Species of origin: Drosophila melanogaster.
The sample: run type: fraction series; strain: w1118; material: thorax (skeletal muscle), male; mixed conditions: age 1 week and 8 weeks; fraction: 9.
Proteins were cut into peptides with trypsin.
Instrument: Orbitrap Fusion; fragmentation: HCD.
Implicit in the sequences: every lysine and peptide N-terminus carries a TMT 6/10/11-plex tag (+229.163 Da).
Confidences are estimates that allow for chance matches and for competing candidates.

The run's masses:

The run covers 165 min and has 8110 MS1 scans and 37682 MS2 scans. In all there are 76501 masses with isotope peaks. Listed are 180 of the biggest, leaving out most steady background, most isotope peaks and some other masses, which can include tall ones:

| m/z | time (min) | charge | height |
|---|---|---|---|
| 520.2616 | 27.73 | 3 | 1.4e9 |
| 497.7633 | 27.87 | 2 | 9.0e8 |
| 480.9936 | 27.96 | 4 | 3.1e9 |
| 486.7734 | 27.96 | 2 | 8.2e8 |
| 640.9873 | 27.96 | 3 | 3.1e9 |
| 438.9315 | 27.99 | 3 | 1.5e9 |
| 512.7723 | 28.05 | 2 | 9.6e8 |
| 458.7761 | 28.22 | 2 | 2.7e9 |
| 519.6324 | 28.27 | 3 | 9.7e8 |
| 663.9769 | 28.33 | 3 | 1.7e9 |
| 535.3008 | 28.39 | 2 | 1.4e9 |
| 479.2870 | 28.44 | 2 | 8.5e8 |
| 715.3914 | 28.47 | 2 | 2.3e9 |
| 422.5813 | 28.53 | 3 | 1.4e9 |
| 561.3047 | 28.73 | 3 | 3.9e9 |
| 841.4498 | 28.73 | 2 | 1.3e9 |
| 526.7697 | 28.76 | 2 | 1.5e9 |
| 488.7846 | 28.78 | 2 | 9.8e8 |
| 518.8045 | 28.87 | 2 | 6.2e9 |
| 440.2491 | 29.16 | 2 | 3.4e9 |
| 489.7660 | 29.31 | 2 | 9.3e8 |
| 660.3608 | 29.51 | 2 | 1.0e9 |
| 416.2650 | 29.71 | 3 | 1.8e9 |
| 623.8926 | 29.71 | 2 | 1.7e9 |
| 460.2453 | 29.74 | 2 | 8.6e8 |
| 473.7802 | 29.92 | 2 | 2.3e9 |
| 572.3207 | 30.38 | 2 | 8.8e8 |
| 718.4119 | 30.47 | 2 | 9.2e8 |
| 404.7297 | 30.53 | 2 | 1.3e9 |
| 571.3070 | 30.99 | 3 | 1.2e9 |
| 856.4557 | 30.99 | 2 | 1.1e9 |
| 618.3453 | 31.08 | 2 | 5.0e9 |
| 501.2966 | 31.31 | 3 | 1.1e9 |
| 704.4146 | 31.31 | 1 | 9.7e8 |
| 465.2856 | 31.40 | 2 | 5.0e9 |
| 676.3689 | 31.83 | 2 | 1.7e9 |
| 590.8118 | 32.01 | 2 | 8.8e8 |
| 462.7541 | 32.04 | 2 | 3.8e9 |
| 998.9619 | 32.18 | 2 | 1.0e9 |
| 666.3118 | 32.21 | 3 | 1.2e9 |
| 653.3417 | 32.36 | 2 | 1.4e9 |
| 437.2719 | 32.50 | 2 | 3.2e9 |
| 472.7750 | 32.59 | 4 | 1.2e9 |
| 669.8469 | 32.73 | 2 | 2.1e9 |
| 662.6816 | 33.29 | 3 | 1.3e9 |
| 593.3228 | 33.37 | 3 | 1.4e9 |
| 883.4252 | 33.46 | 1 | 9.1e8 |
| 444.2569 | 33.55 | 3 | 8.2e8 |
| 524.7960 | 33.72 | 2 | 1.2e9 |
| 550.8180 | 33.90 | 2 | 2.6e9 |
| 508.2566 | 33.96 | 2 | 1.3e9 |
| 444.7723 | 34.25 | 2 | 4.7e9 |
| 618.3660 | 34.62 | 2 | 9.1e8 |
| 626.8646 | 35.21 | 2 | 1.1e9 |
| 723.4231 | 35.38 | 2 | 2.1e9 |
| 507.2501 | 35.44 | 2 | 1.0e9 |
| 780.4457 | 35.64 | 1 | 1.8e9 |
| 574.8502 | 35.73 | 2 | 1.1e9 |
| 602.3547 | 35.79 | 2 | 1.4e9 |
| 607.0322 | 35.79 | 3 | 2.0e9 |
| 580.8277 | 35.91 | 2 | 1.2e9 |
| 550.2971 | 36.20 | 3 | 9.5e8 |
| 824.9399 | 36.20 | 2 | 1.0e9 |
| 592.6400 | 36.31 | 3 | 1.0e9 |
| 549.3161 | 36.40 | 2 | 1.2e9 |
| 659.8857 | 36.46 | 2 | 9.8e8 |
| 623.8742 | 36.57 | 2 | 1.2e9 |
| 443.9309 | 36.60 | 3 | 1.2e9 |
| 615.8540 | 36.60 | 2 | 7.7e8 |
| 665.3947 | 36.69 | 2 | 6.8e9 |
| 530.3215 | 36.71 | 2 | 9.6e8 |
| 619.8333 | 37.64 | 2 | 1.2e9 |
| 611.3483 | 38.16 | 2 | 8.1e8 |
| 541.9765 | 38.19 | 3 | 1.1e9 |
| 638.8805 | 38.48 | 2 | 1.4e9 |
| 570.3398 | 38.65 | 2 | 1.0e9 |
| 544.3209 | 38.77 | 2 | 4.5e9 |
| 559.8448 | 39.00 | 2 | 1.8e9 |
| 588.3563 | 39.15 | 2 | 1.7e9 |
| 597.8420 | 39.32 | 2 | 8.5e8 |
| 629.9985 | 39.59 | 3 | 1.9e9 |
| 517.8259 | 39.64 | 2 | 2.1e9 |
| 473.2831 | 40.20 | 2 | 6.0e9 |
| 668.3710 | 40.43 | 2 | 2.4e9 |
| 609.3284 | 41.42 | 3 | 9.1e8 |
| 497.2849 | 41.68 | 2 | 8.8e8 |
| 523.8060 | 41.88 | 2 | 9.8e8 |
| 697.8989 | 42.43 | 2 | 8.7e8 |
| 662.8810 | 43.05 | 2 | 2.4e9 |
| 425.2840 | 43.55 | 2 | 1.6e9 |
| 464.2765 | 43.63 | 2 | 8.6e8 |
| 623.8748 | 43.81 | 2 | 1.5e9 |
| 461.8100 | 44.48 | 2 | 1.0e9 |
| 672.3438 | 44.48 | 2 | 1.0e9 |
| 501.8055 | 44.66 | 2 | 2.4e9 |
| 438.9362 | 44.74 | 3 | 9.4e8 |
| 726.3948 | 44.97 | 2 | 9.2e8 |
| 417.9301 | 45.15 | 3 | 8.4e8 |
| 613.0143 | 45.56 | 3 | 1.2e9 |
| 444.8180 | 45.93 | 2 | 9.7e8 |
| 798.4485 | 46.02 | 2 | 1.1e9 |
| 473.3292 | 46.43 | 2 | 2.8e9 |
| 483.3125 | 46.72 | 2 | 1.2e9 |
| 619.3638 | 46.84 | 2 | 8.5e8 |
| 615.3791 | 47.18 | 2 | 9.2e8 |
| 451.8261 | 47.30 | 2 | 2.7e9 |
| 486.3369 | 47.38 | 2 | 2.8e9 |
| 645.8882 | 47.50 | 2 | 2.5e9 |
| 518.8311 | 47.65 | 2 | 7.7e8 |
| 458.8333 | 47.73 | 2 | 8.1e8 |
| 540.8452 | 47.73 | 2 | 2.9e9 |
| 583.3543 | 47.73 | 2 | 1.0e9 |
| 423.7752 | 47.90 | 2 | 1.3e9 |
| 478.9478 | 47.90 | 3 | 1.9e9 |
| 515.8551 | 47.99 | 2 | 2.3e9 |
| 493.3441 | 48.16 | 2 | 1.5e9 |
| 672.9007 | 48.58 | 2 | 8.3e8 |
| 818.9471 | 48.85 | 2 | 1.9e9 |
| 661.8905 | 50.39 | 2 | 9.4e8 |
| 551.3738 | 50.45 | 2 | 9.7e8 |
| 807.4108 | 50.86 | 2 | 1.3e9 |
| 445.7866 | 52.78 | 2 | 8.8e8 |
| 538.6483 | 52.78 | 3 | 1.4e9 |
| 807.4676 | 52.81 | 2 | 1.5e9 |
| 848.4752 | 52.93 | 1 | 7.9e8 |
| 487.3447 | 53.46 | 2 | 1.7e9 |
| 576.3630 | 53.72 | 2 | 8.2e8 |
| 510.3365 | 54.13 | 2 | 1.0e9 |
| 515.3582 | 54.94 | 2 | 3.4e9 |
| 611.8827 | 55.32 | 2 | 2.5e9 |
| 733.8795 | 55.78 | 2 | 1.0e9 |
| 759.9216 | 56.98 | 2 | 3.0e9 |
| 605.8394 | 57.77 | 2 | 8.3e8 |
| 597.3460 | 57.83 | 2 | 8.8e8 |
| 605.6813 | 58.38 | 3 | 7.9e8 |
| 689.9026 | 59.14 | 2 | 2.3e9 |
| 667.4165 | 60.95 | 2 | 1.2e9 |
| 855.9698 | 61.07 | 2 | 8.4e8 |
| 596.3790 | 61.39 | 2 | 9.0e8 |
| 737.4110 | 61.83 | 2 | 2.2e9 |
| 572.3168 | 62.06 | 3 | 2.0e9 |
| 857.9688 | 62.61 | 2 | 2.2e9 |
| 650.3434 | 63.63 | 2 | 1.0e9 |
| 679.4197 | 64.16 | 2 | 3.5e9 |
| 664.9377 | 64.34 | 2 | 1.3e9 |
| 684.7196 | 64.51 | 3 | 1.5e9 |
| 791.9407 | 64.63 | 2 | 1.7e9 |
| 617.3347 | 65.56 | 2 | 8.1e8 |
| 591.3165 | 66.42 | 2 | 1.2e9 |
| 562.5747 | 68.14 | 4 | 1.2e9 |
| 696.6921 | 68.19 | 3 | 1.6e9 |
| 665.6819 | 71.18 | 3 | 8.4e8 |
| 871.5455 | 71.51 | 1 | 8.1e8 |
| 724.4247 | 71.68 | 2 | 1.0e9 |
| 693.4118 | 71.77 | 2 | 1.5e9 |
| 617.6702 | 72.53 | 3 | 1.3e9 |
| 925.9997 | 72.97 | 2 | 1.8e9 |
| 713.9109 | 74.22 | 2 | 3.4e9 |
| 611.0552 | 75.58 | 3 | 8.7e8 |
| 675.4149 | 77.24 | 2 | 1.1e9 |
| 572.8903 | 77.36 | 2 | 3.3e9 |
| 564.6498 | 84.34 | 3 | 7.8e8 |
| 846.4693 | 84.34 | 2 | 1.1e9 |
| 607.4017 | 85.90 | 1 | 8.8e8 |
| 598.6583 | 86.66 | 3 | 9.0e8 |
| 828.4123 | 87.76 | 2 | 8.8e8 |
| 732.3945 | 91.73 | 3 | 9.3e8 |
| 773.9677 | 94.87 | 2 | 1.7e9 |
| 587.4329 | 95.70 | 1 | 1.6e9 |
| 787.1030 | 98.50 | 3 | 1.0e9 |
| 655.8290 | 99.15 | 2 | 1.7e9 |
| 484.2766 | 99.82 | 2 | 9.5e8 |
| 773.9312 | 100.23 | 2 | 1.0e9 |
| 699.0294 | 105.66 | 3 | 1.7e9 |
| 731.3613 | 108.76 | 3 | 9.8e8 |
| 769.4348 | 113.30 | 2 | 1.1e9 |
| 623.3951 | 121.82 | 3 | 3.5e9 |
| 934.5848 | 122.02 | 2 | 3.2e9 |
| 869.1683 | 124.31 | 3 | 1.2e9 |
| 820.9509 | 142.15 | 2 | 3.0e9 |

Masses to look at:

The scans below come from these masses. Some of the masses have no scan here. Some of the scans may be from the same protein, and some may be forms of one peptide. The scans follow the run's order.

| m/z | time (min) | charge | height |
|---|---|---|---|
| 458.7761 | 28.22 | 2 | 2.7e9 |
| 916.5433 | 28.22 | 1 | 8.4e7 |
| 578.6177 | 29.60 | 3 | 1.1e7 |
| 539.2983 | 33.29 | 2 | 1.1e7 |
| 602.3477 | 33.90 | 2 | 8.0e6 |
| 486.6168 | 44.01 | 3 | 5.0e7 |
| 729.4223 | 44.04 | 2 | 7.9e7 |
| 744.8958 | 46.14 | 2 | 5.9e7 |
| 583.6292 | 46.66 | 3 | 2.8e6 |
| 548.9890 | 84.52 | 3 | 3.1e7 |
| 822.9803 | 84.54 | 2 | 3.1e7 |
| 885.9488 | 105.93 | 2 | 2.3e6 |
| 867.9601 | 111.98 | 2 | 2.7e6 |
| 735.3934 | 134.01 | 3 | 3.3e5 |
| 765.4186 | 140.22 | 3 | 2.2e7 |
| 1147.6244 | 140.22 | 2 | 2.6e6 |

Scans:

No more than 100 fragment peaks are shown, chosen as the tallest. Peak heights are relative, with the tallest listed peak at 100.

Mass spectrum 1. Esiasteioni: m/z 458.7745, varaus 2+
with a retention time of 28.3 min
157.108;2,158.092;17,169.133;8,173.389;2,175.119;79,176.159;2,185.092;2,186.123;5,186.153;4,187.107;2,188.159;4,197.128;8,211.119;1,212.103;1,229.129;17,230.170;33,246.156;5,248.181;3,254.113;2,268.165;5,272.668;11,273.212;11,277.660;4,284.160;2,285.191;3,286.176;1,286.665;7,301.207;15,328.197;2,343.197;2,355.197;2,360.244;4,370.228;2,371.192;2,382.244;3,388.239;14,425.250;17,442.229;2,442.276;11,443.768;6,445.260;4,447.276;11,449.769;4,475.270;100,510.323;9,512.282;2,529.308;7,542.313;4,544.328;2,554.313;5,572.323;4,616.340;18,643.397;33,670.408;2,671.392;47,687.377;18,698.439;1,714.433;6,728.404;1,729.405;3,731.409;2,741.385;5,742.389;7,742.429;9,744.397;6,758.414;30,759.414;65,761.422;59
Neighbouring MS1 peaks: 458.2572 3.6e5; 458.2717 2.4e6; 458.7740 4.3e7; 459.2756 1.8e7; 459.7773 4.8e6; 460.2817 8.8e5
Proposed peptides:
1. ASSPVAR - 99%
Source protein: Mf5 protein (Mf, Q9VFC7)
Matched peaks: 475.270 -> b(3), 175.119 -> y(1), 671.392 -> b(5), 230.170 -> cleaved tag, 643.397 -> a(5), 616.340 -> y(6), 158.092 -> y(1)-17, 229.129 -> y(2)-17, 425.250 -> y(4)-17, 301.207 -> b(1), 388.239 -> b(2), 447.276 -> a(3), 273.212 -> a(1), 442.276 -> y(4), 742.429 -> b(6), 169.133 -> int(PV-28), 197.128 -> int(PV), 529.308 -> y(5), 714.433 -> a(6), 246.156 -> y(2), 554.313 -> b(4)-18, 268.165 -> int(PVA), 449.769 -> precursor-18(2+), 360.244 -> a(2), 572.323 -> b(4), 371.192 -> int(SSPV), 157.108 -> y(1)-18, 512.282 -> y(5)-17, 370.228 -> b(2)-18, 544.328 -> a(4), 284.160 -> int(SPV), 328.197 -> y(3)-17, 355.197 -> int(SPVA), 185.092 -> int(SP)

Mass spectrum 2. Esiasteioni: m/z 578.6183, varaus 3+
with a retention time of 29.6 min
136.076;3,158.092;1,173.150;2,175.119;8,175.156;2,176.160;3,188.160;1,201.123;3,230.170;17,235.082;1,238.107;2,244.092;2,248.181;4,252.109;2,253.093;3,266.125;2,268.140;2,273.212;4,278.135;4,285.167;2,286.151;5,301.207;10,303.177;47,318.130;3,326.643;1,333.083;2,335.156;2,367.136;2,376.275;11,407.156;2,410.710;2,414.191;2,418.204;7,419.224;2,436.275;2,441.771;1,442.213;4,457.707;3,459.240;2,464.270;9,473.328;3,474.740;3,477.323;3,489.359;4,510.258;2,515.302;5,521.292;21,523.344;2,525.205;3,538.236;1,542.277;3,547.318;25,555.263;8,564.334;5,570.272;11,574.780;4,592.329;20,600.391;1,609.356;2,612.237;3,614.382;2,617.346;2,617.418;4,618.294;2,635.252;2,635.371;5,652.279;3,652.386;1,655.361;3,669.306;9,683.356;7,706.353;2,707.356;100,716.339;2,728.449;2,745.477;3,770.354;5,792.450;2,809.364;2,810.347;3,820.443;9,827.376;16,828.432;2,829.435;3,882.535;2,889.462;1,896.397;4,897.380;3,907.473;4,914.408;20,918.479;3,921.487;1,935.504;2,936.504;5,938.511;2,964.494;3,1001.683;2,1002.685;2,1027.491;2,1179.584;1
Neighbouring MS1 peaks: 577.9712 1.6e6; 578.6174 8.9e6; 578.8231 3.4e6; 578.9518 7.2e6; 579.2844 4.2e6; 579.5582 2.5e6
Proposed peptides:
1. AYGADLSGTNHDQR - 99%
Source protein: asparaginase (CG-6428, Q9W4N6)
Matched peaks: 707.356 -> b(5), 303.177 -> y(2), 521.292 -> b(3), 914.408 -> y(8), 592.329 -> b(4), 230.170 -> cleaved tag, 827.376 -> y(7), 301.207 -> b(1), 669.306 -> y(5), 464.270 -> b(2), 820.443 -> b(6), 555.263 -> y(4), 175.119 -> y(1), 418.204 -> y(3), 564.334 -> a(4), 770.354 -> y(6), 286.151 -> y(2)-17, 936.504 -> a(8), 273.212 -> a(1), 278.135 -> y(4)(2+), 896.397 -> y(8)-18, 907.473 -> b(7), 897.380 -> y(8)-17, 253.093 -> int(HD), 964.494 -> b(8), 457.707 -> y(8)(2+), 201.123 -> int(LS), 652.279 -> y(5)-17, 810.347 -> y(7)-17, 136.076 -> Imm-Y, 436.275 -> a(2), 1027.491 -> y(9), 414.191 -> y(7)(2+), 252.109 -> int(NH), 367.136 -> int(NHD), 285.167 -> y(2)-18, 716.339 -> b(12)(2+), 809.364 -> y(7)-18, 792.450 -> a(6), 244.092 -> int(DQ), 335.156 -> y(5)(2+), 407.156 -> int(YGAD), 1179.584 -> b(10), 538.236 -> y(4)-17, 326.643 -> y(5)-17(2+), 158.092 -> y(1)-17, 889.462 -> b(7)-18

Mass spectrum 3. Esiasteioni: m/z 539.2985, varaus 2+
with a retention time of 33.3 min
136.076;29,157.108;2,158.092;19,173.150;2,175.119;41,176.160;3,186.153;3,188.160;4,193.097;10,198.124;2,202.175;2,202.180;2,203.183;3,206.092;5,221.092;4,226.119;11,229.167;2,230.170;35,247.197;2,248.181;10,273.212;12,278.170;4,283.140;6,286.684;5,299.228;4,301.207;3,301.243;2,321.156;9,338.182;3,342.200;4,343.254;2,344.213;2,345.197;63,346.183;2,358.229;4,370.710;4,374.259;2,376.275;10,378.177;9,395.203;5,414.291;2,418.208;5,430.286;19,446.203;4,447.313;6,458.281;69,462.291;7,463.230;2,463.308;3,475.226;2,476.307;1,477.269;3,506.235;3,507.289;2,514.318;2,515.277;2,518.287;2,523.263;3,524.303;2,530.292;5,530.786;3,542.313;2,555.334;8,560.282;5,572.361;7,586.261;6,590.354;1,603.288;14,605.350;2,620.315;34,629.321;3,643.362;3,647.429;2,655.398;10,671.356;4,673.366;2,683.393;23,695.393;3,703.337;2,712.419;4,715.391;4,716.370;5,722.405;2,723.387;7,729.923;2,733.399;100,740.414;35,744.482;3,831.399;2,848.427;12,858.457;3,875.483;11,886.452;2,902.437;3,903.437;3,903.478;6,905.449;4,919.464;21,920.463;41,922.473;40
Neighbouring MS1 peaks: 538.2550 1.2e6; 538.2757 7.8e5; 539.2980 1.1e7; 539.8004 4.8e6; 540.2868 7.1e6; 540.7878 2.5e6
Proposed peptides:
1. DLPQGYR - 99%
Source protein: Uninflatable, isoform C (uif, E1JHA6)
Matched peaks: 733.399 -> y(6), 458.281 -> b(2), 345.197 -> b(1), 175.119 -> y(1), 230.170 -> cleaved tag, 740.414 -> b(5), 620.315 -> y(5), 136.076 -> Imm-Y, 683.393 -> b(4), 430.286 -> a(2), 158.092 -> y(1)-17, 603.288 -> y(5)-17, 226.119 -> int(PQ), 875.483 -> a(6), 655.398 -> a(4), 193.097 -> int(GY-28), 321.156 -> y(2)-17, 378.177 -> y(3)-17, 555.334 -> b(3), 723.387 -> b(5)-17, 903.478 -> b(6), 283.140 -> int(PQG), 395.203 -> y(3), 530.292 -> precursor-18(2+), 716.370 -> y(6)-17, 446.203 -> int(PQGY), 712.419 -> a(5), 221.092 -> int(GY), 523.263 -> y(4), 338.182 -> y(2), 506.235 -> y(4)-17, 530.786 -> precursor-17(2+), 886.452 -> b(6)-17, 198.124 -> int(PQ-28), 722.405 -> b(5)-18, 157.108 -> y(1)-18

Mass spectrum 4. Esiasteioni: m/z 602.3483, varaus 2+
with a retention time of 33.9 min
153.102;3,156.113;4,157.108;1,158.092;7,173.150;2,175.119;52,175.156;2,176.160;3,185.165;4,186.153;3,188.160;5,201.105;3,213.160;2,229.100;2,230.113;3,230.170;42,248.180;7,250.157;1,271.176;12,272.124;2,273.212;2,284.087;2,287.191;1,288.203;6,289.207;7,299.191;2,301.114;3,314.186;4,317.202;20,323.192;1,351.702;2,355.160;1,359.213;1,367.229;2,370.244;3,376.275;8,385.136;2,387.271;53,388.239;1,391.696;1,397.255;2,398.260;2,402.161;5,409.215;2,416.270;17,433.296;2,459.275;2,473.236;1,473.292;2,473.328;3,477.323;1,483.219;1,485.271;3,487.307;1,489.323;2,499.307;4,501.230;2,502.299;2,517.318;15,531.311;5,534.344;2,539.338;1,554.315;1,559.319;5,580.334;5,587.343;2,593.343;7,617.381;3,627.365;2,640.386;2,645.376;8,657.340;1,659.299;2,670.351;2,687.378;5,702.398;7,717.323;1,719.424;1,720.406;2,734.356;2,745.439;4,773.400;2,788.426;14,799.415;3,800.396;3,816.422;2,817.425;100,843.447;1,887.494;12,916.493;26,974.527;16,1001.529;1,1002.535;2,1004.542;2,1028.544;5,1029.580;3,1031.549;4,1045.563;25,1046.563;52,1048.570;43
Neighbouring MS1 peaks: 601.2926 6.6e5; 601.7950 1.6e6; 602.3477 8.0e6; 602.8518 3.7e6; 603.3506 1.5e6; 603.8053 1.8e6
Proposed peptides:
1. SVTQGDVIR - 99%
Source protein: Rho-associated protein kinase (Rok, Q9U779)
Matched peaks: 817.425 -> b(6), 387.271 -> y(3), 175.119 -> y(1), 230.170 -> cleaved tag, 916.493 -> b(7), 317.202 -> b(1), 416.270 -> b(2), 517.318 -> b(3), 788.426 -> y(7), 887.494 -> y(8), 271.176 -> y(2)-17, 645.376 -> b(4), 593.343 -> precursor-18(2+), 158.092 -> y(1)-17, 289.207 -> a(1), 702.398 -> b(5), 288.203 -> y(2), 687.378 -> y(6), 559.319 -> y(5), 402.161 -> int(TQGD), 185.165 -> int(VI-28), 499.307 -> b(3)-18, 799.415 -> b(6)-18, 617.381 -> a(4), 800.396 -> b(6)-17, 301.114 -> int(QGD), 485.271 -> y(4)-17, 1029.580 -> b(8), 370.244 -> y(3)-17, 230.113 -> int(TQ), 213.160 -> int(VI), 398.260 -> b(2)-18, 272.124 -> int(GDV), 502.299 -> y(4), 489.323 -> a(3), 627.365 -> b(4)-18, 670.351 -> y(6)-17, 157.108 -> y(1)-18

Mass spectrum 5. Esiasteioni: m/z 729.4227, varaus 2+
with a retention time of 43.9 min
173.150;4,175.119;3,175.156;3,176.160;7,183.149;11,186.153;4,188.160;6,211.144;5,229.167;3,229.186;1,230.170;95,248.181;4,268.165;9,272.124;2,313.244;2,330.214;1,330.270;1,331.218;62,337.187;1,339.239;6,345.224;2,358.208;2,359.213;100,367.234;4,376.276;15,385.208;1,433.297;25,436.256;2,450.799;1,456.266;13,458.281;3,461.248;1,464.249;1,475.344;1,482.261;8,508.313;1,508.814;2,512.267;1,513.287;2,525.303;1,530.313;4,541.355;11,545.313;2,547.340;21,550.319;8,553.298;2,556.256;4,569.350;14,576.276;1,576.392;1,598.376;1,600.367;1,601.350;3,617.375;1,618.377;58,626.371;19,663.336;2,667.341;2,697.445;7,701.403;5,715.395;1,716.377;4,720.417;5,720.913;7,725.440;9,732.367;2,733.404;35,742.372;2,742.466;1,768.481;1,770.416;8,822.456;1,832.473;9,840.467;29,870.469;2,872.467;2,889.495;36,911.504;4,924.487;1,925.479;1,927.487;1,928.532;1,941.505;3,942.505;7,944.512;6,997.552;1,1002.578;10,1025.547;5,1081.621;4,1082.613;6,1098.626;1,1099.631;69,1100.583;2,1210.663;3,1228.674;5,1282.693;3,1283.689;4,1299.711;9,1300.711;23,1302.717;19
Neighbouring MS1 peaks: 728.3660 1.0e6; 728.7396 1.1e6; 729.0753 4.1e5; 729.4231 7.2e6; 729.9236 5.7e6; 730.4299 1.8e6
Proposed peptides:
1. EPLGVDANGK - 99%
Source protein: Cytoplasmic aconitate hydratase (C7LA95)
Matched peaks: 359.213 -> b(1), 230.170 -> cleaved tag, 1099.631 -> y(9), 331.218 -> a(1), 618.377 -> y(4), 889.495 -> y(7), 733.404 -> y(5), 840.467 -> b(6), 433.297 -> y(2), 547.340 -> y(3), 626.371 -> b(4), 376.276 -> y(1), 569.350 -> b(3), 456.266 -> b(2), 183.149 -> int(PL-28), 541.355 -> a(3), 1002.578 -> y(8), 725.440 -> b(5), 268.165 -> int(PLG), 832.473 -> y(6), 550.319 -> y(9)(2+), 482.261 -> int(PLGVD), 720.913 -> precursor-17(2+), 697.445 -> a(5), 1082.613 -> y(9)-17, 211.144 -> int(PL), 1025.547 -> b(8), 720.417 -> precursor-18(2+), 911.504 -> b(7), 1081.621 -> y(9)-18, 530.313 -> y(3)-17, 367.234 -> int(PLGV), 716.377 -> y(5)-17, 601.350 -> y(4)-17, 872.467 -> y(7)-17, 553.298 -> int(PLGVDA), 272.124 -> int(GVD), 715.395 -> y(5)-18, 600.367 -> y(4)-18, 822.456 -> b(6)-18, 997.552 -> a(8), 598.376 -> a(4), 385.208 -> int(LGVD)

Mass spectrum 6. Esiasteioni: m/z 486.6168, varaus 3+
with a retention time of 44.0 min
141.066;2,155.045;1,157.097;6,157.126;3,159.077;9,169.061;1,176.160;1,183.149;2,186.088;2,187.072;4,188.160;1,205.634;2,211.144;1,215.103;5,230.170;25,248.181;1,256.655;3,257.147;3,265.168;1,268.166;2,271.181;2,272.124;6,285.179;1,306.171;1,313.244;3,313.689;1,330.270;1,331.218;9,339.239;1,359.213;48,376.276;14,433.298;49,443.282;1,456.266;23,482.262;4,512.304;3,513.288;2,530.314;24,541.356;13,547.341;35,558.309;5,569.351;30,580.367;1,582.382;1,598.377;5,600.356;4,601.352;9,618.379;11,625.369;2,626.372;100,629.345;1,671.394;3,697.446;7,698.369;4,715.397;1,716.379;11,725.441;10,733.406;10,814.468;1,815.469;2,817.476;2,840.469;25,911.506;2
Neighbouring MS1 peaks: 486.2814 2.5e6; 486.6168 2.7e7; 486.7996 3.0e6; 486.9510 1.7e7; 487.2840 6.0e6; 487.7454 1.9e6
The same neutral mass as scan 5, at another charge and at about the same time. Shared peaks include scan 5's b(5), b(6), b(7), y(1), y(2), y(3), y(4) and y(5).
Proposed peptides:
1. EPLGVDANGK - 99%
Source protein: Cytoplasmic aconitate hydratase (C7LA95)
Matched peaks: 626.372 -> b(4), 433.298 -> y(2), 359.213 -> b(1), 547.341 -> y(3), 569.351 -> b(3), 840.469 -> b(6), 230.170 -> cleaved tag, 530.314 -> y(3)-17, 456.266 -> b(2), 376.276 -> y(1), 541.356 -> a(3), 716.379 -> y(5)-17, 618.379 -> y(4), 733.406 -> y(5), 725.441 -> b(5), 159.077 -> int(DA-28), 601.352 -> y(4)-17, 331.218 -> a(1), 697.446 -> a(5), 272.124 -> int(GVD), 157.097 -> int(GV), 215.103 -> int(VD), 598.377 -> a(4), 187.072 -> int(DA), 482.262 -> int(PLGVD), 911.506 -> b(7), 268.166 -> int(PLG), 183.149 -> int(PL-28), 186.088 -> int(AN), 715.397 -> y(5)-18, 211.144 -> int(PL), 814.468 -> y(6)-18

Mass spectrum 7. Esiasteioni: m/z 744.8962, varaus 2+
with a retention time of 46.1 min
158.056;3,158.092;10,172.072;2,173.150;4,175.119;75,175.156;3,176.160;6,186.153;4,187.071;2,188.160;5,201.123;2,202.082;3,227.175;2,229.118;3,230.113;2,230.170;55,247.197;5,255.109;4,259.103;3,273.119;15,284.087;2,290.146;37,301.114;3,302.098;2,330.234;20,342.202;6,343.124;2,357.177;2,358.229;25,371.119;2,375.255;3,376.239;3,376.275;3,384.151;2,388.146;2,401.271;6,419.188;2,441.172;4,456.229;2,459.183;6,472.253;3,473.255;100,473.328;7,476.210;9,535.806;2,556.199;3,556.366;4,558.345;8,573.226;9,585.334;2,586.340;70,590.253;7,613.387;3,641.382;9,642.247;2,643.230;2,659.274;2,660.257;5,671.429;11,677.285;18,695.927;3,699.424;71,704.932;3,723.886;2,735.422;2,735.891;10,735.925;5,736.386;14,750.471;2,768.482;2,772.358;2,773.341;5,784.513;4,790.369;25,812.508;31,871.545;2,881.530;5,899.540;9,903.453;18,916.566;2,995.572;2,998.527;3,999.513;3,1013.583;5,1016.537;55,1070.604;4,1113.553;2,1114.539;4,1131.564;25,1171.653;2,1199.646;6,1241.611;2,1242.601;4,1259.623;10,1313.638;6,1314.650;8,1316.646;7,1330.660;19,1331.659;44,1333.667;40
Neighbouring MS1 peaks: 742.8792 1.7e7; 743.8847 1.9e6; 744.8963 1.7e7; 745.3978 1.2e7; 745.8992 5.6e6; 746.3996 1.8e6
Proposed peptides:
1. QDLILSNGEDR - 99%
Source protein: Coatomer subunit alpha (alphaCOP, O77285)
Matched peaks: 473.255 -> b(2), 175.119 -> y(1), 699.424 -> b(4), 586.340 -> b(3), 230.170 -> cleaved tag, 1016.537 -> y(9), 290.146 -> y(2), 812.508 -> b(5), 1131.564 -> y(10), 358.229 -> b(1), 790.369 -> y(7), 330.234 -> a(1), 903.453 -> y(8), 677.285 -> y(6), 273.119 -> y(2)-17, 736.386 -> precursor-17(2+), 671.429 -> a(4), 158.092 -> y(1)-17, 735.891 -> precursor-18(2+), 899.540 -> b(6), 573.226 -> y(5)-17, 476.210 -> y(4), 558.345 -> a(3), 590.253 -> y(5), 459.183 -> y(4)-17, 342.202 -> int(DLI), 1199.646 -> b(9), 881.530 -> b(6)-18, 1013.583 -> b(7), 660.257 -> y(6)-17, 773.341 -> y(7)-17, 1070.604 -> b(8), 784.513 -> a(5), 1114.539 -> y(10)-17, 998.527 -> y(9)-18, 229.118 -> int(DL), 999.513 -> y(9)-17, 259.103 -> int(SNG), 301.114 -> int(NGE), 202.082 -> int(SN), 302.098 -> int(GED), 201.123 -> int(LS), 456.229 -> b(2)-17, 187.071 -> int(GE), 659.274 -> y(6)-18, 1113.553 -> y(10)-18, 227.175 -> int(LI), 871.545 -> a(6), 1171.653 -> a(9), 995.572 -> b(7)-18, 419.188 -> y(3), 772.358 -> y(7)-18, 172.072 -> int(NG), 388.146 -> int(SNGE), 284.087 -> int(GED-18)

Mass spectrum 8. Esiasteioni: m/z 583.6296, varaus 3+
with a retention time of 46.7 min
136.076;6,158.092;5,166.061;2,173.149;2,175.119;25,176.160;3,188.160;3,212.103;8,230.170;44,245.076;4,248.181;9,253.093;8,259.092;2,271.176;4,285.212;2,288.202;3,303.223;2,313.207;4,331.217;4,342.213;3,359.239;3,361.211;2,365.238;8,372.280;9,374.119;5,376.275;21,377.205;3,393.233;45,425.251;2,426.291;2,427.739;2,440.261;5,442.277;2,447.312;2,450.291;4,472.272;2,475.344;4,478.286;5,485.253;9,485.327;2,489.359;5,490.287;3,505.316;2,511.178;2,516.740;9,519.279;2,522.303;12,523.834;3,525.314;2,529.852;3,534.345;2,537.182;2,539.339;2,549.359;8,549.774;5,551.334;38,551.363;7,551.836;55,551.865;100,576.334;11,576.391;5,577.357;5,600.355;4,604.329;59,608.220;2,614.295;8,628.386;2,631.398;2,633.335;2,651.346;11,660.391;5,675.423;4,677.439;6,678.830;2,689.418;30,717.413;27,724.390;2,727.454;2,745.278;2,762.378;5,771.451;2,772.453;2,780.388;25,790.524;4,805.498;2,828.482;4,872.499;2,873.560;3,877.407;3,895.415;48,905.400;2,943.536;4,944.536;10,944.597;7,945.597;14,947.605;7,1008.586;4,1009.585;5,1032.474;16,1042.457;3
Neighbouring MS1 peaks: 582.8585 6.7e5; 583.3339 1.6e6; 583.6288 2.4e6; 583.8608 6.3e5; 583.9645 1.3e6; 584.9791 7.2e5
Proposed peptides:
1. YPNIHDEEYALR - 99%
Source protein: asparaginase (CG-6428, Q9W4N6)
Matched peaks: 604.329 -> b(3), 895.415 -> y(7), 393.233 -> b(1), 230.170 -> cleaved tag, 689.418 -> a(4), 717.413 -> b(4), 175.119 -> y(1), 780.388 -> y(6), 1032.474 -> y(8), 522.303 -> y(4), 576.334 -> a(3), 651.346 -> y(5), 485.253 -> b(6)(2+), 516.740 -> y(8)(2+), 365.238 -> a(1), 614.295 -> b(8)(2+), 136.076 -> Imm-Y, 158.092 -> y(1)-17, 374.119 -> int(DEE), 549.774 -> b(7)(2+), 762.378 -> y(6)-18, 271.176 -> y(2)-17, 490.287 -> b(2), 288.202 -> y(2), 342.213 -> y(3)-17, 359.239 -> y(3), 877.407 -> y(7)-18, 511.178 -> int(HDEE), 678.830 -> y(11)(2+), 472.272 -> b(2)-18, 537.182 -> int(DEEY), 633.335 -> y(5)-18, 427.739 -> b(5)(2+)

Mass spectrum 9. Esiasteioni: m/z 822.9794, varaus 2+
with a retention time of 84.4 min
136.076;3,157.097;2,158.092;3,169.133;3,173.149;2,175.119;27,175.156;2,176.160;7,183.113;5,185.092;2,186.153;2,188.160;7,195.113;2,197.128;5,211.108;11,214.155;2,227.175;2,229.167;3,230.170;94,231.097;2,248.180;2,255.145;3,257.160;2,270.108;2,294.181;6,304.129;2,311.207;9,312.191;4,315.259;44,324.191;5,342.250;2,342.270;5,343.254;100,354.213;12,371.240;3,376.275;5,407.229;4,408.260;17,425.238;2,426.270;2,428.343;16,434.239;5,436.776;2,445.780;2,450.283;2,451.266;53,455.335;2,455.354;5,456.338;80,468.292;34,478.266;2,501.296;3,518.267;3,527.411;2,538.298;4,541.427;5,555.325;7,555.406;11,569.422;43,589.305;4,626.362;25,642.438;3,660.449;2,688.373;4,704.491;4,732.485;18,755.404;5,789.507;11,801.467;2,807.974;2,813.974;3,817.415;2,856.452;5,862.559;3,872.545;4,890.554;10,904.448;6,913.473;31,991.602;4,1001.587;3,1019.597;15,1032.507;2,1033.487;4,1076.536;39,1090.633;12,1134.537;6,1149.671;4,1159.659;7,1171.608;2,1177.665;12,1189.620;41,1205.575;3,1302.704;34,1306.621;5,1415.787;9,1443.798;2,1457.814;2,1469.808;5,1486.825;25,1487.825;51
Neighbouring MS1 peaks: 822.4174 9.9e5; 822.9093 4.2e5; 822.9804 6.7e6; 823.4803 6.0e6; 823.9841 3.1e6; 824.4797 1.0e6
Proposed peptides:
1. LILYGTEASPPVR - 99%
Source protein: GM08326p (GstE8, Q8T8R2)
Matched peaks: 343.254 -> b(1), 230.170 -> cleaved tag, 456.338 -> b(2), 451.266 -> y(4)-17, 315.259 -> a(1), 569.422 -> b(3), 1189.620 -> y(11), 1076.536 -> y(10), 1302.704 -> y(12), 468.292 -> y(4), 913.473 -> y(9), 175.119 -> y(1), 626.362 -> y(6), 732.485 -> b(4), 428.343 -> a(2), 1019.597 -> b(7), 354.213 -> y(3)-17, 1090.633 -> b(8), 1177.665 -> b(9), 789.507 -> b(5), 890.554 -> b(6), 555.325 -> y(5), 1159.659 -> b(9)-18, 294.181 -> int(PPV), 541.427 -> a(3), 856.452 -> y(8), 755.404 -> y(7), 197.128 -> int(PV), 538.298 -> y(5)-17, 872.545 -> b(6)-18, 704.491 -> a(4), 991.602 -> a(7), 1149.671 -> a(9), 169.133 -> int(PV-28), 136.076 -> Imm-Y, 371.240 -> y(3), 813.974 -> precursor-18(2+), 862.559 -> a(6), 158.092 -> y(1)-17, 1001.587 -> b(7)-18, 195.113 -> int(PP), 227.175 -> int(IL), 450.283 -> y(4)-18, 185.092 -> int(SP), 1171.608 -> y(11)-18, 157.097 -> int(SP-28), 257.160 -> y(2)-17, 231.097 -> int(TE)

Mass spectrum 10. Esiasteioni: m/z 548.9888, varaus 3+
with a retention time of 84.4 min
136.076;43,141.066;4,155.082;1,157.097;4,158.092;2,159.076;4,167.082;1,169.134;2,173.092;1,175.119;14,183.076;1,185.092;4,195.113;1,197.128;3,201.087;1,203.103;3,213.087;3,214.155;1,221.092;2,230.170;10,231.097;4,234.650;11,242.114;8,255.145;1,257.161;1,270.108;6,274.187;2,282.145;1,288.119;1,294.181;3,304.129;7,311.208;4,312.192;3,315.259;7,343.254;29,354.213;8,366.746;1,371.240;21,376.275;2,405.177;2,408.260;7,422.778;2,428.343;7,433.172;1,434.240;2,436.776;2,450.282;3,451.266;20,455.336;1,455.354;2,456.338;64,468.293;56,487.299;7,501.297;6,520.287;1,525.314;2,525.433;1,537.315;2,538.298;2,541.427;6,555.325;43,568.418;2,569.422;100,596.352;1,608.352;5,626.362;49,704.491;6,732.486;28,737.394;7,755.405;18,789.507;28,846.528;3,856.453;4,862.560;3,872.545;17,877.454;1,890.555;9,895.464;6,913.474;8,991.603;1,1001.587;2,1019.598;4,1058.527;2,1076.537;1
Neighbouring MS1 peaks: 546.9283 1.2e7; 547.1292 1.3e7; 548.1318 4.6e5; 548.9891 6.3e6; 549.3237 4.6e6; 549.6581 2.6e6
The same neutral mass as scan 9, in a different charge state and at about the same time. The peaks in common include scan 9's y(3), y(4), y(5), y(6), y(7), y(8), y(9) and y(10).
Proposed peptides:
1. LILYGTEASPPVR - 99%
Source protein: GM08326p (GstE8, Q8T8R2)
Matched peaks: 569.422 -> b(3), 456.338 -> b(2), 468.293 -> y(4), 626.362 -> y(6), 136.076 -> Imm-Y, 555.325 -> y(5), 343.254 -> b(1), 789.507 -> b(5), 732.486 -> b(4), 371.240 -> y(3), 451.266 -> y(4)-17, 755.405 -> y(7), 872.545 -> b(6)-18, 175.119 -> y(1), 234.650 -> y(4)(2+), 230.170 -> cleaved tag, 890.555 -> b(6), 913.474 -> y(9), 354.213 -> y(3)-17, 428.343 -> a(2), 315.259 -> a(1), 737.394 -> y(7)-18, 541.427 -> a(3), 270.108 -> int(GTE-18), 704.491 -> a(4), 895.464 -> y(9)-18, 608.352 -> y(6)-18, 141.066 -> int(GT-18), 185.092 -> int(SP), 157.097 -> int(SP-28), 856.453 -> y(8), 1019.598 -> b(7), 231.097 -> int(TE), 159.076 -> int(GT), 862.560 -> a(6), 203.103 -> int(TE-28), 294.181 -> int(PPV), 213.087 -> int(TE-18), 450.282 -> y(4)-18, 197.128 -> int(PV), 537.315 -> y(5)-18, 538.298 -> y(5)-17, 221.092 -> int(YG), 169.134 -> int(PV-28), 1058.527 -> y(10)-18, 1001.587 -> b(7)-18, 274.187 -> y(2), 158.092 -> y(1)-17, 201.087 -> int(EA), 991.603 -> a(7), 167.082 -> int(SP-18), 257.161 -> y(2)-17, 1076.537 -> y(10), 183.076 -> int(EA-18), 173.092 -> int(EA-28), 288.119 -> int(GTE), 195.113 -> int(PP), 282.145 -> int(SPP)

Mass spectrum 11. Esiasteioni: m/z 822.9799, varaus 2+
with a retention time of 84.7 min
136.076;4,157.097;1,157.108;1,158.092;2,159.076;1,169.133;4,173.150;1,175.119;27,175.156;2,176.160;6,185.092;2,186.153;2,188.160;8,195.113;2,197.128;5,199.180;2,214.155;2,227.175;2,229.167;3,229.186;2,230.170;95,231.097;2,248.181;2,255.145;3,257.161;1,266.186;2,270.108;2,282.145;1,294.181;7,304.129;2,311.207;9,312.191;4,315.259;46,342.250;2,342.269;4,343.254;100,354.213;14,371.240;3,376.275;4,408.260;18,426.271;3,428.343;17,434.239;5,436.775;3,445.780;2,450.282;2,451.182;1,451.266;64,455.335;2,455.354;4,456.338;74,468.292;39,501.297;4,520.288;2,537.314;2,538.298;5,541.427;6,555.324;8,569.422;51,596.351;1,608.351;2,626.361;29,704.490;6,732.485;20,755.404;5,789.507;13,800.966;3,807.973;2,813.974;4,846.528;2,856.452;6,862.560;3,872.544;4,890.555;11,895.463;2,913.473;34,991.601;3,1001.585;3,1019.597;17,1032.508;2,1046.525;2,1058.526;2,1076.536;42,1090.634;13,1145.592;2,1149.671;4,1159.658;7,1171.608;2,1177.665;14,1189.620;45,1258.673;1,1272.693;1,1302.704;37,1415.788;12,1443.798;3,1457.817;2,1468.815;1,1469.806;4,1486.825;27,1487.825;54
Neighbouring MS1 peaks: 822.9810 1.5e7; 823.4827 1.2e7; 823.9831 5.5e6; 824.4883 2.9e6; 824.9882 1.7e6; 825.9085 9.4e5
The same neutral mass as scan 10, in a different charge state and at about the same time. Shared peaks include scan 10's y(3), y(4), y(5), y(6), y(7), y(8), y(9) and y(10).
Proposed peptides:
1. LILYGTEASPPVR - 99%
Source protein: GM08326p (GstE8, Q8T8R2)
Matched peaks: 343.254 -> b(1), 230.170 -> cleaved tag, 456.338 -> b(2), 451.266 -> y(4)-17, 569.422 -> b(3), 315.259 -> a(1), 1189.620 -> y(11), 1076.536 -> y(10), 468.292 -> y(4), 1302.704 -> y(12), 913.473 -> y(9), 626.361 -> y(6), 175.119 -> y(1), 732.485 -> b(4), 428.343 -> a(2), 1019.597 -> b(7), 1177.665 -> b(9), 354.213 -> y(3)-17, 1090.634 -> b(8), 789.507 -> b(5), 890.555 -> b(6), 555.324 -> y(5), 1159.658 -> b(9)-18, 294.181 -> int(PPV), 856.452 -> y(8), 541.427 -> a(3), 704.490 -> a(4), 755.404 -> y(7), 197.128 -> int(PV), 538.298 -> y(5)-17, 872.544 -> b(6)-18, 169.133 -> int(PV-28), 1149.671 -> a(9), 136.076 -> Imm-Y, 813.974 -> precursor-18(2+), 1001.585 -> b(7)-18, 371.240 -> y(3), 862.560 -> a(6), 991.601 -> a(7), 195.113 -> int(PP), 158.092 -> y(1)-17, 537.314 -> y(5)-18, 185.092 -> int(SP), 227.175 -> int(IL), 1171.608 -> y(11)-18, 895.463 -> y(9)-18, 450.282 -> y(4)-18, 1058.526 -> y(10)-18, 608.351 -> y(6)-18, 231.097 -> int(TE), 199.180 -> int(IL-28), 257.161 -> y(2)-17, 451.182 -> int(YGTE), 157.097 -> int(SP-28), 282.145 -> int(SPP), 157.108 -> y(1)-18, 159.076 -> int(GT)

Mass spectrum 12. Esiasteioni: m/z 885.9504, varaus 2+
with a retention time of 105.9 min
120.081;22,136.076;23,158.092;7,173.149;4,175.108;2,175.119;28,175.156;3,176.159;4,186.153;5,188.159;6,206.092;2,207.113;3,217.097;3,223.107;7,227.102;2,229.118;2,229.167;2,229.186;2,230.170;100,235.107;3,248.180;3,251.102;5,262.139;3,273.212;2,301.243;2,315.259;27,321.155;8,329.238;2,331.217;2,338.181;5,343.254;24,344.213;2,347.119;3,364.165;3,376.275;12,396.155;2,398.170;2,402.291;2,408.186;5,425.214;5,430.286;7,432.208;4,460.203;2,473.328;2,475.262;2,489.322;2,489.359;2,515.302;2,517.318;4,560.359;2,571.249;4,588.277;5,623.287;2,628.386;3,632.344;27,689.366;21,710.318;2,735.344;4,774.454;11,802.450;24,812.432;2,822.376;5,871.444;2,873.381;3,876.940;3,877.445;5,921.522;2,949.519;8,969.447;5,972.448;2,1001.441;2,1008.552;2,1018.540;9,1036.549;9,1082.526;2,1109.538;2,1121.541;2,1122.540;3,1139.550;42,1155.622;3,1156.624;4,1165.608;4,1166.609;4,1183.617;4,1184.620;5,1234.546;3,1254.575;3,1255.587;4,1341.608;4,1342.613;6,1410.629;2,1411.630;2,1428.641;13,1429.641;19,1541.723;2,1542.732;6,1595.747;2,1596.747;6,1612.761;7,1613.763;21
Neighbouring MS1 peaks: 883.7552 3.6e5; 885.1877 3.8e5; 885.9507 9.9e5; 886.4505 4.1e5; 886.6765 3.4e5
Proposed peptides:
1. ISSDGIFSFYSYR - 99%
Source protein: Presequence protease, mitochondrial (CG3107, Q9V9E3)
Matched peaks: 230.170 -> cleaved tag, 1139.550 -> y(9), 175.119 -> y(1), 632.344 -> b(4), 315.259 -> a(1), 343.254 -> b(1), 802.450 -> b(6), 136.076 -> Imm-Y, 120.081 -> Imm-F, 689.366 -> b(5), 1429.641 -> y(12) isotope, 1428.641 -> y(12), 774.454 -> a(6), 1018.540 -> b(8)-18, 1036.549 -> b(8), 949.519 -> b(7), 321.155 -> y(2)-17, 223.107 -> int(YS-28), 430.286 -> b(2), 158.092 -> y(1)-17, 1342.613 -> y(11) isotope, 251.102 -> int(YS), 969.447 -> y(7), 408.186 -> y(3)-17, 588.277 -> y(4), 1184.620 -> b(9) isotope, 338.181 -> y(2), 822.376 -> y(6), 425.214 -> y(3), 877.445 -> precursor-18(2+) isotope, 571.249 -> y(4)-17, 1166.609 -> b(9)-18 isotope, 1341.608 -> y(11), 517.318 -> b(3), 735.344 -> y(5), 1165.608 -> b(9)-18, 1255.587 -> y(10) isotope, 1156.624 -> a(9) isotope, 1183.617 -> b(9), 207.113 -> int(FS-28), 235.107 -> int(FS), 1254.575 -> y(10), 1155.622 -> a(9), 217.097 -> int(FS-18), 1122.540 -> y(9)-18 isotope, 876.940 -> precursor-18(2+), 347.119 -> int(SSDG), 1121.541 -> y(9)-18, 1411.630 -> y(12)-18 isotope, 402.291 -> a(2), 1008.552 -> a(8), 921.522 -> a(7), 489.322 -> a(3), 1082.526 -> y(8), 398.170 -> int(SFY), 1410.629 -> y(12)-18

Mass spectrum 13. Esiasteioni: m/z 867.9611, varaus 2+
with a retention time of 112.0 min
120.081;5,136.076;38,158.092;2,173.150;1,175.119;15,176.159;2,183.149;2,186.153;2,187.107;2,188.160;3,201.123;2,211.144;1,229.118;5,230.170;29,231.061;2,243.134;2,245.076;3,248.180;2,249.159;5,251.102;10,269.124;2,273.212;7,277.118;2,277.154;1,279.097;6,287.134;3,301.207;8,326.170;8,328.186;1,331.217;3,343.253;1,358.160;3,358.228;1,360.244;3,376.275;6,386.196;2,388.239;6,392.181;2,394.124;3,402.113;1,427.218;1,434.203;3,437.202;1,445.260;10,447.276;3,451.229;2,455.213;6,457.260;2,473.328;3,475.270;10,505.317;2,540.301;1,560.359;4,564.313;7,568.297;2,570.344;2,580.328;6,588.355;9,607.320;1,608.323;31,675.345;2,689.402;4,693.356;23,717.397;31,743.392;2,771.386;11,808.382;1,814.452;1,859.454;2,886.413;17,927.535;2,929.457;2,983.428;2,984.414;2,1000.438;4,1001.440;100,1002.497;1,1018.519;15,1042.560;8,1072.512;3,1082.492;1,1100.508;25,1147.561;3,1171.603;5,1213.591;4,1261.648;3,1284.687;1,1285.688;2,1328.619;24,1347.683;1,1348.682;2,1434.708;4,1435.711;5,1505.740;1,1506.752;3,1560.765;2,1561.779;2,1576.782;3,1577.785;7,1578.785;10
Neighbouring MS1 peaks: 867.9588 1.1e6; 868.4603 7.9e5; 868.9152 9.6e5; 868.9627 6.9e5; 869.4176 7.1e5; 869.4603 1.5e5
Proposed peptides:
1. ASSLEPLDELFER - 99%
Source protein: Mf5 protein (Mf, Q9VFC7)
Matched peaks: 717.397 -> b(5), 230.170 -> cleaved tag, 693.356 -> y(5), 175.119 -> y(1), 1018.519 -> y(8), 475.270 -> b(3), 588.355 -> b(4), 326.170 -> int(PLD), 1042.560 -> b(8), 301.207 -> b(1), 273.212 -> a(1), 564.313 -> y(4), 455.213 -> int(EPLD), 388.239 -> b(2), 1171.603 -> b(9), 1435.711 -> y(12) isotope, 120.081 -> Imm-F, 689.402 -> a(5), 560.359 -> a(4), 1434.708 -> y(12), 360.244 -> a(2), 434.203 -> y(3)-17, 447.276 -> a(3), 1147.561 -> y(9), 287.134 -> y(2)-17, 358.160 -> int(LDE), 568.297 -> int(PLDEL), 927.535 -> b(7), 1285.688 -> b(10) isotope, 451.229 -> y(3), 457.260 -> b(3)-18, 675.345 -> y(5)-18, 570.344 -> b(4)-18, 158.092 -> y(1)-17, 427.218 -> int(SLEP), 808.382 -> y(6), 1284.687 -> b(10), 814.452 -> b(6), 1347.683 -> y(11)

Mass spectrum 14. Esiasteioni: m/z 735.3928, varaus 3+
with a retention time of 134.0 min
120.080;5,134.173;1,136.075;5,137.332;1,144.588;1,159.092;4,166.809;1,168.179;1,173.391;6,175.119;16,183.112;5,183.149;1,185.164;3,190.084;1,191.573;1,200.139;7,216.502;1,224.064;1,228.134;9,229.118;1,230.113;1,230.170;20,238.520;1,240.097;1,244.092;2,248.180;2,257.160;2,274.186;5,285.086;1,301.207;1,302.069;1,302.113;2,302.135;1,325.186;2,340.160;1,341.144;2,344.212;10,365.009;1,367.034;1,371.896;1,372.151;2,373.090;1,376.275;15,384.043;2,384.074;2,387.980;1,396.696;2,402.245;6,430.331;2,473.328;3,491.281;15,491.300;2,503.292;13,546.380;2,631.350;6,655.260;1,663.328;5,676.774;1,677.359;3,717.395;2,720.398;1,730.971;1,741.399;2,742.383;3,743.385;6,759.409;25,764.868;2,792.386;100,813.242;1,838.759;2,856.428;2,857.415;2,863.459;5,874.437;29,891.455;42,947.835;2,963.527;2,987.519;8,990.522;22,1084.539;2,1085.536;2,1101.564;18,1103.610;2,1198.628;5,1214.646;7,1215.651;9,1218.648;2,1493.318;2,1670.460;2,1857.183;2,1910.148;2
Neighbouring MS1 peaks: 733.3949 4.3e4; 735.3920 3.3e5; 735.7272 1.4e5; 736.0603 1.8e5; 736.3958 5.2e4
Proposed peptides:
1. NFWDVVLNIDQQTQVR - 99%
Source protein: HECT-type E3 ubiquitin transferase (HUWE1, X2JF73)
Matched peaks: 792.386 -> b(4), 891.455 -> b(5), 874.437 -> y(7), 759.409 -> y(6), 990.522 -> b(6), 230.170 -> cleaved tag, 1101.564 -> y(9), 175.119 -> y(1), 491.281 -> b(2), 503.292 -> y(4), 344.212 -> b(1), 1215.651 -> y(10) isotope, 228.134 -> int(LN), 987.519 -> y(8), 200.139 -> int(LN-28), 1214.646 -> y(10), 631.350 -> y(5), 402.245 -> y(3), 863.459 -> a(5), 120.080 -> Imm-F, 274.186 -> y(2), 159.092 -> Imm-W, 742.383 -> y(6)-17, 677.359 -> b(3), 1085.536 -> y(9)-17 isotope, 1084.539 -> y(9)-17, 372.151 -> int(DQQ), 741.399 -> y(6)-18, 257.160 -> y(2)-17, 1103.610 -> b(7), 244.092 -> int(DQ), 857.415 -> y(7)-17, 302.113 -> int(WD), 856.428 -> y(7)-18, 229.118 -> int(ID), 230.113 -> int(QT)

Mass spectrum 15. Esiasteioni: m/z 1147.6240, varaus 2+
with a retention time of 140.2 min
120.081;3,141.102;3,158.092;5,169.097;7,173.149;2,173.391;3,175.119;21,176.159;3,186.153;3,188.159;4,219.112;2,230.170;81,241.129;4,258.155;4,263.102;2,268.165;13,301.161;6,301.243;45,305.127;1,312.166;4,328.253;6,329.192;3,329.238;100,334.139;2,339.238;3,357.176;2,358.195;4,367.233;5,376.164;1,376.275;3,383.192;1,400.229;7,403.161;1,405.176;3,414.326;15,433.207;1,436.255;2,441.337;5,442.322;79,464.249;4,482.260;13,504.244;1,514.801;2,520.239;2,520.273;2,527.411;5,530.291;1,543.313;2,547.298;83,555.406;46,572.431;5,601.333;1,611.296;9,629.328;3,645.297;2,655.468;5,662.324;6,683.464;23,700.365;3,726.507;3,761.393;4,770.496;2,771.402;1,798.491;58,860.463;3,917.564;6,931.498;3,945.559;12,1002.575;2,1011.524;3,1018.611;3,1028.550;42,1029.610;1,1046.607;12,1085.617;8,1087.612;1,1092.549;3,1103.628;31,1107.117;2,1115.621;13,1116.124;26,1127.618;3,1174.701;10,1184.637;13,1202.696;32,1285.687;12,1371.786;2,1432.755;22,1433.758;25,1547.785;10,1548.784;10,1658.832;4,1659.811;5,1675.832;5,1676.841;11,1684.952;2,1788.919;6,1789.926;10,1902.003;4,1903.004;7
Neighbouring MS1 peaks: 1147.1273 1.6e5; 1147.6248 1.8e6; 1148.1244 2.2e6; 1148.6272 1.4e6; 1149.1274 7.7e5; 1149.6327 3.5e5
Proposed peptides:
1. VILQDFTGVPAVVDFAAM(ox)R - 99%
Source protein: Cytoplasmic aconitate hydratase (C7LA95)
Matched peaks: 329.238 -> b(1), 547.298 -> y(5)-64, 230.170 -> cleaved tag, 442.322 -> b(2), 798.491 -> b(5), 555.406 -> b(3), 301.243 -> a(1), 1028.550 -> y(10)-64, 1202.696 -> b(9), 1103.628 -> b(8), 1116.124 -> precursor-64(2+) isotope, 1433.758 -> y(14)-64 isotope, 683.464 -> b(4), 1432.755 -> y(14)-64, 175.119 -> y(1), 414.326 -> a(2), 268.165 -> int(VPA), 1184.637 -> y(12)-64, 482.260 -> int(PAVVD), 1115.621 -> precursor-64(2+), 945.559 -> b(6), 1046.607 -> b(7), 1285.687 -> y(13)-64, 1789.926 -> y(17)-64 isotope, 1548.784 -> y(15)-64 isotope, 1547.785 -> y(15)-64, 1174.701 -> a(9), 611.296 -> y(5), 1085.617 -> b(8)-18, 169.097 -> int(PA), 1903.004 -> y(18)-64 isotope, 400.229 -> y(4)-64, 662.324 -> y(6)-64, 1788.919 -> y(17)-64, 917.564 -> a(6), 527.411 -> a(3), 1675.832 -> y(16)-64, 655.468 -> a(4), 367.233 -> int(VPAV), 158.092 -> y(1)-17, 761.393 -> y(7)-64, 1902.003 -> y(18)-64, 258.155 -> y(2)-64, 860.463 -> y(8)-64, 629.328 -> int(PAVVDF), 1127.618 -> y(11)-64, 1018.611 -> a(7), 120.081 -> Imm-F, 931.498 -> y(9)-64, 329.192 -> y(3)-64, 141.102 -> int(PA-28), 405.176 -> int(DFAA), 1092.549 -> y(10), 263.102 -> int(DF), 357.176 -> int(LQD), 334.139 -> int(DFA), 219.112 -> int(FA), 770.496 -> a(5), 504.244 -> int(LQDF), 305.127 -> y(2)-17, 376.164 -> y(3)-17, 433.207 -> int(VDFA)

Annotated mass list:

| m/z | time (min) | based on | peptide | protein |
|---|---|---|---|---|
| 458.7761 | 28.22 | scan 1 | ASSPVAR | Mf5 protein (Q9VFC7) |
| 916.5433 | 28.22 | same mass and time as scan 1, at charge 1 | ASSPVAR | Mf5 protein (Q9VFC7) |
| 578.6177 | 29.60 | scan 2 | AYGADLSGTNHDQR | asparaginase (Q9W4N6) |
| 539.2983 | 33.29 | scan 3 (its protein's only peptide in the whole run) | DLPQGYR | uif (rests on one peptide) |
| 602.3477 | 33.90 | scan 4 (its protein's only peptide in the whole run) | SVTQGDVIR | Rok (rests on one peptide) |
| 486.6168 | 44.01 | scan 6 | EPLGVDANGK | Cytoplasmic aconitate hydratase (C7LA95) |
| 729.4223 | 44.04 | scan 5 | EPLGVDANGK | Cytoplasmic aconitate hydratase (C7LA95) |
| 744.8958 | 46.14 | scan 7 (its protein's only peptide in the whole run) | QDLILSNGEDR | alphaCOP (rests on one peptide) |
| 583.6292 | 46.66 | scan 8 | YPNIHDEEYALR | asparaginase (Q9W4N6) |
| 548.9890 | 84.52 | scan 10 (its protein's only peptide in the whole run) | LILYGTEASPPVR | GstE8 (rests on one peptide) |
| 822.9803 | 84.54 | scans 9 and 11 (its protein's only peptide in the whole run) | LILYGTEASPPVR | GstE8 (rests on one peptide) |
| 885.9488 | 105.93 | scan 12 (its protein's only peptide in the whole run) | ISSDGIFSFYSYR | CG3107 (rests on one peptide) |
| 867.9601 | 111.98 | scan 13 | ASSLEPLDELFER | Mf5 protein (Q9VFC7) |
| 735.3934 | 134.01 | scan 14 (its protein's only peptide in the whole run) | NFWDVVLNIDQQTQVR | HUWE1 (rests on one peptide) |
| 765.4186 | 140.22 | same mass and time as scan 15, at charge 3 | VILQDFTGVPAVVDFAAM(ox)R | Cytoplasmic aconitate hydratase (C7LA95) |
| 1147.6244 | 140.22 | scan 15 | VILQDFTGVPAVVDFAAM(ox)R | Cytoplasmic aconitate hydratase (C7LA95) |

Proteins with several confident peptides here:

- Scans 1 and 13: 2 peptides of Mf5 protein (Mf, Q9VFC7). These scans cover residues 218-230 and 330-336 of its 365 residues.
- Scans 2 and 8: 2 peptides of asparaginase (CG-6428, Q9W4N6). These scans cover residues 85-96 and 466-479 of its 631 residues.
- Scans 5, 6 and 15: 2 peptides of Cytoplasmic aconitate hydratase (C7LA95). These scans cover residues 120-138 and 616-625 of its 932 residues.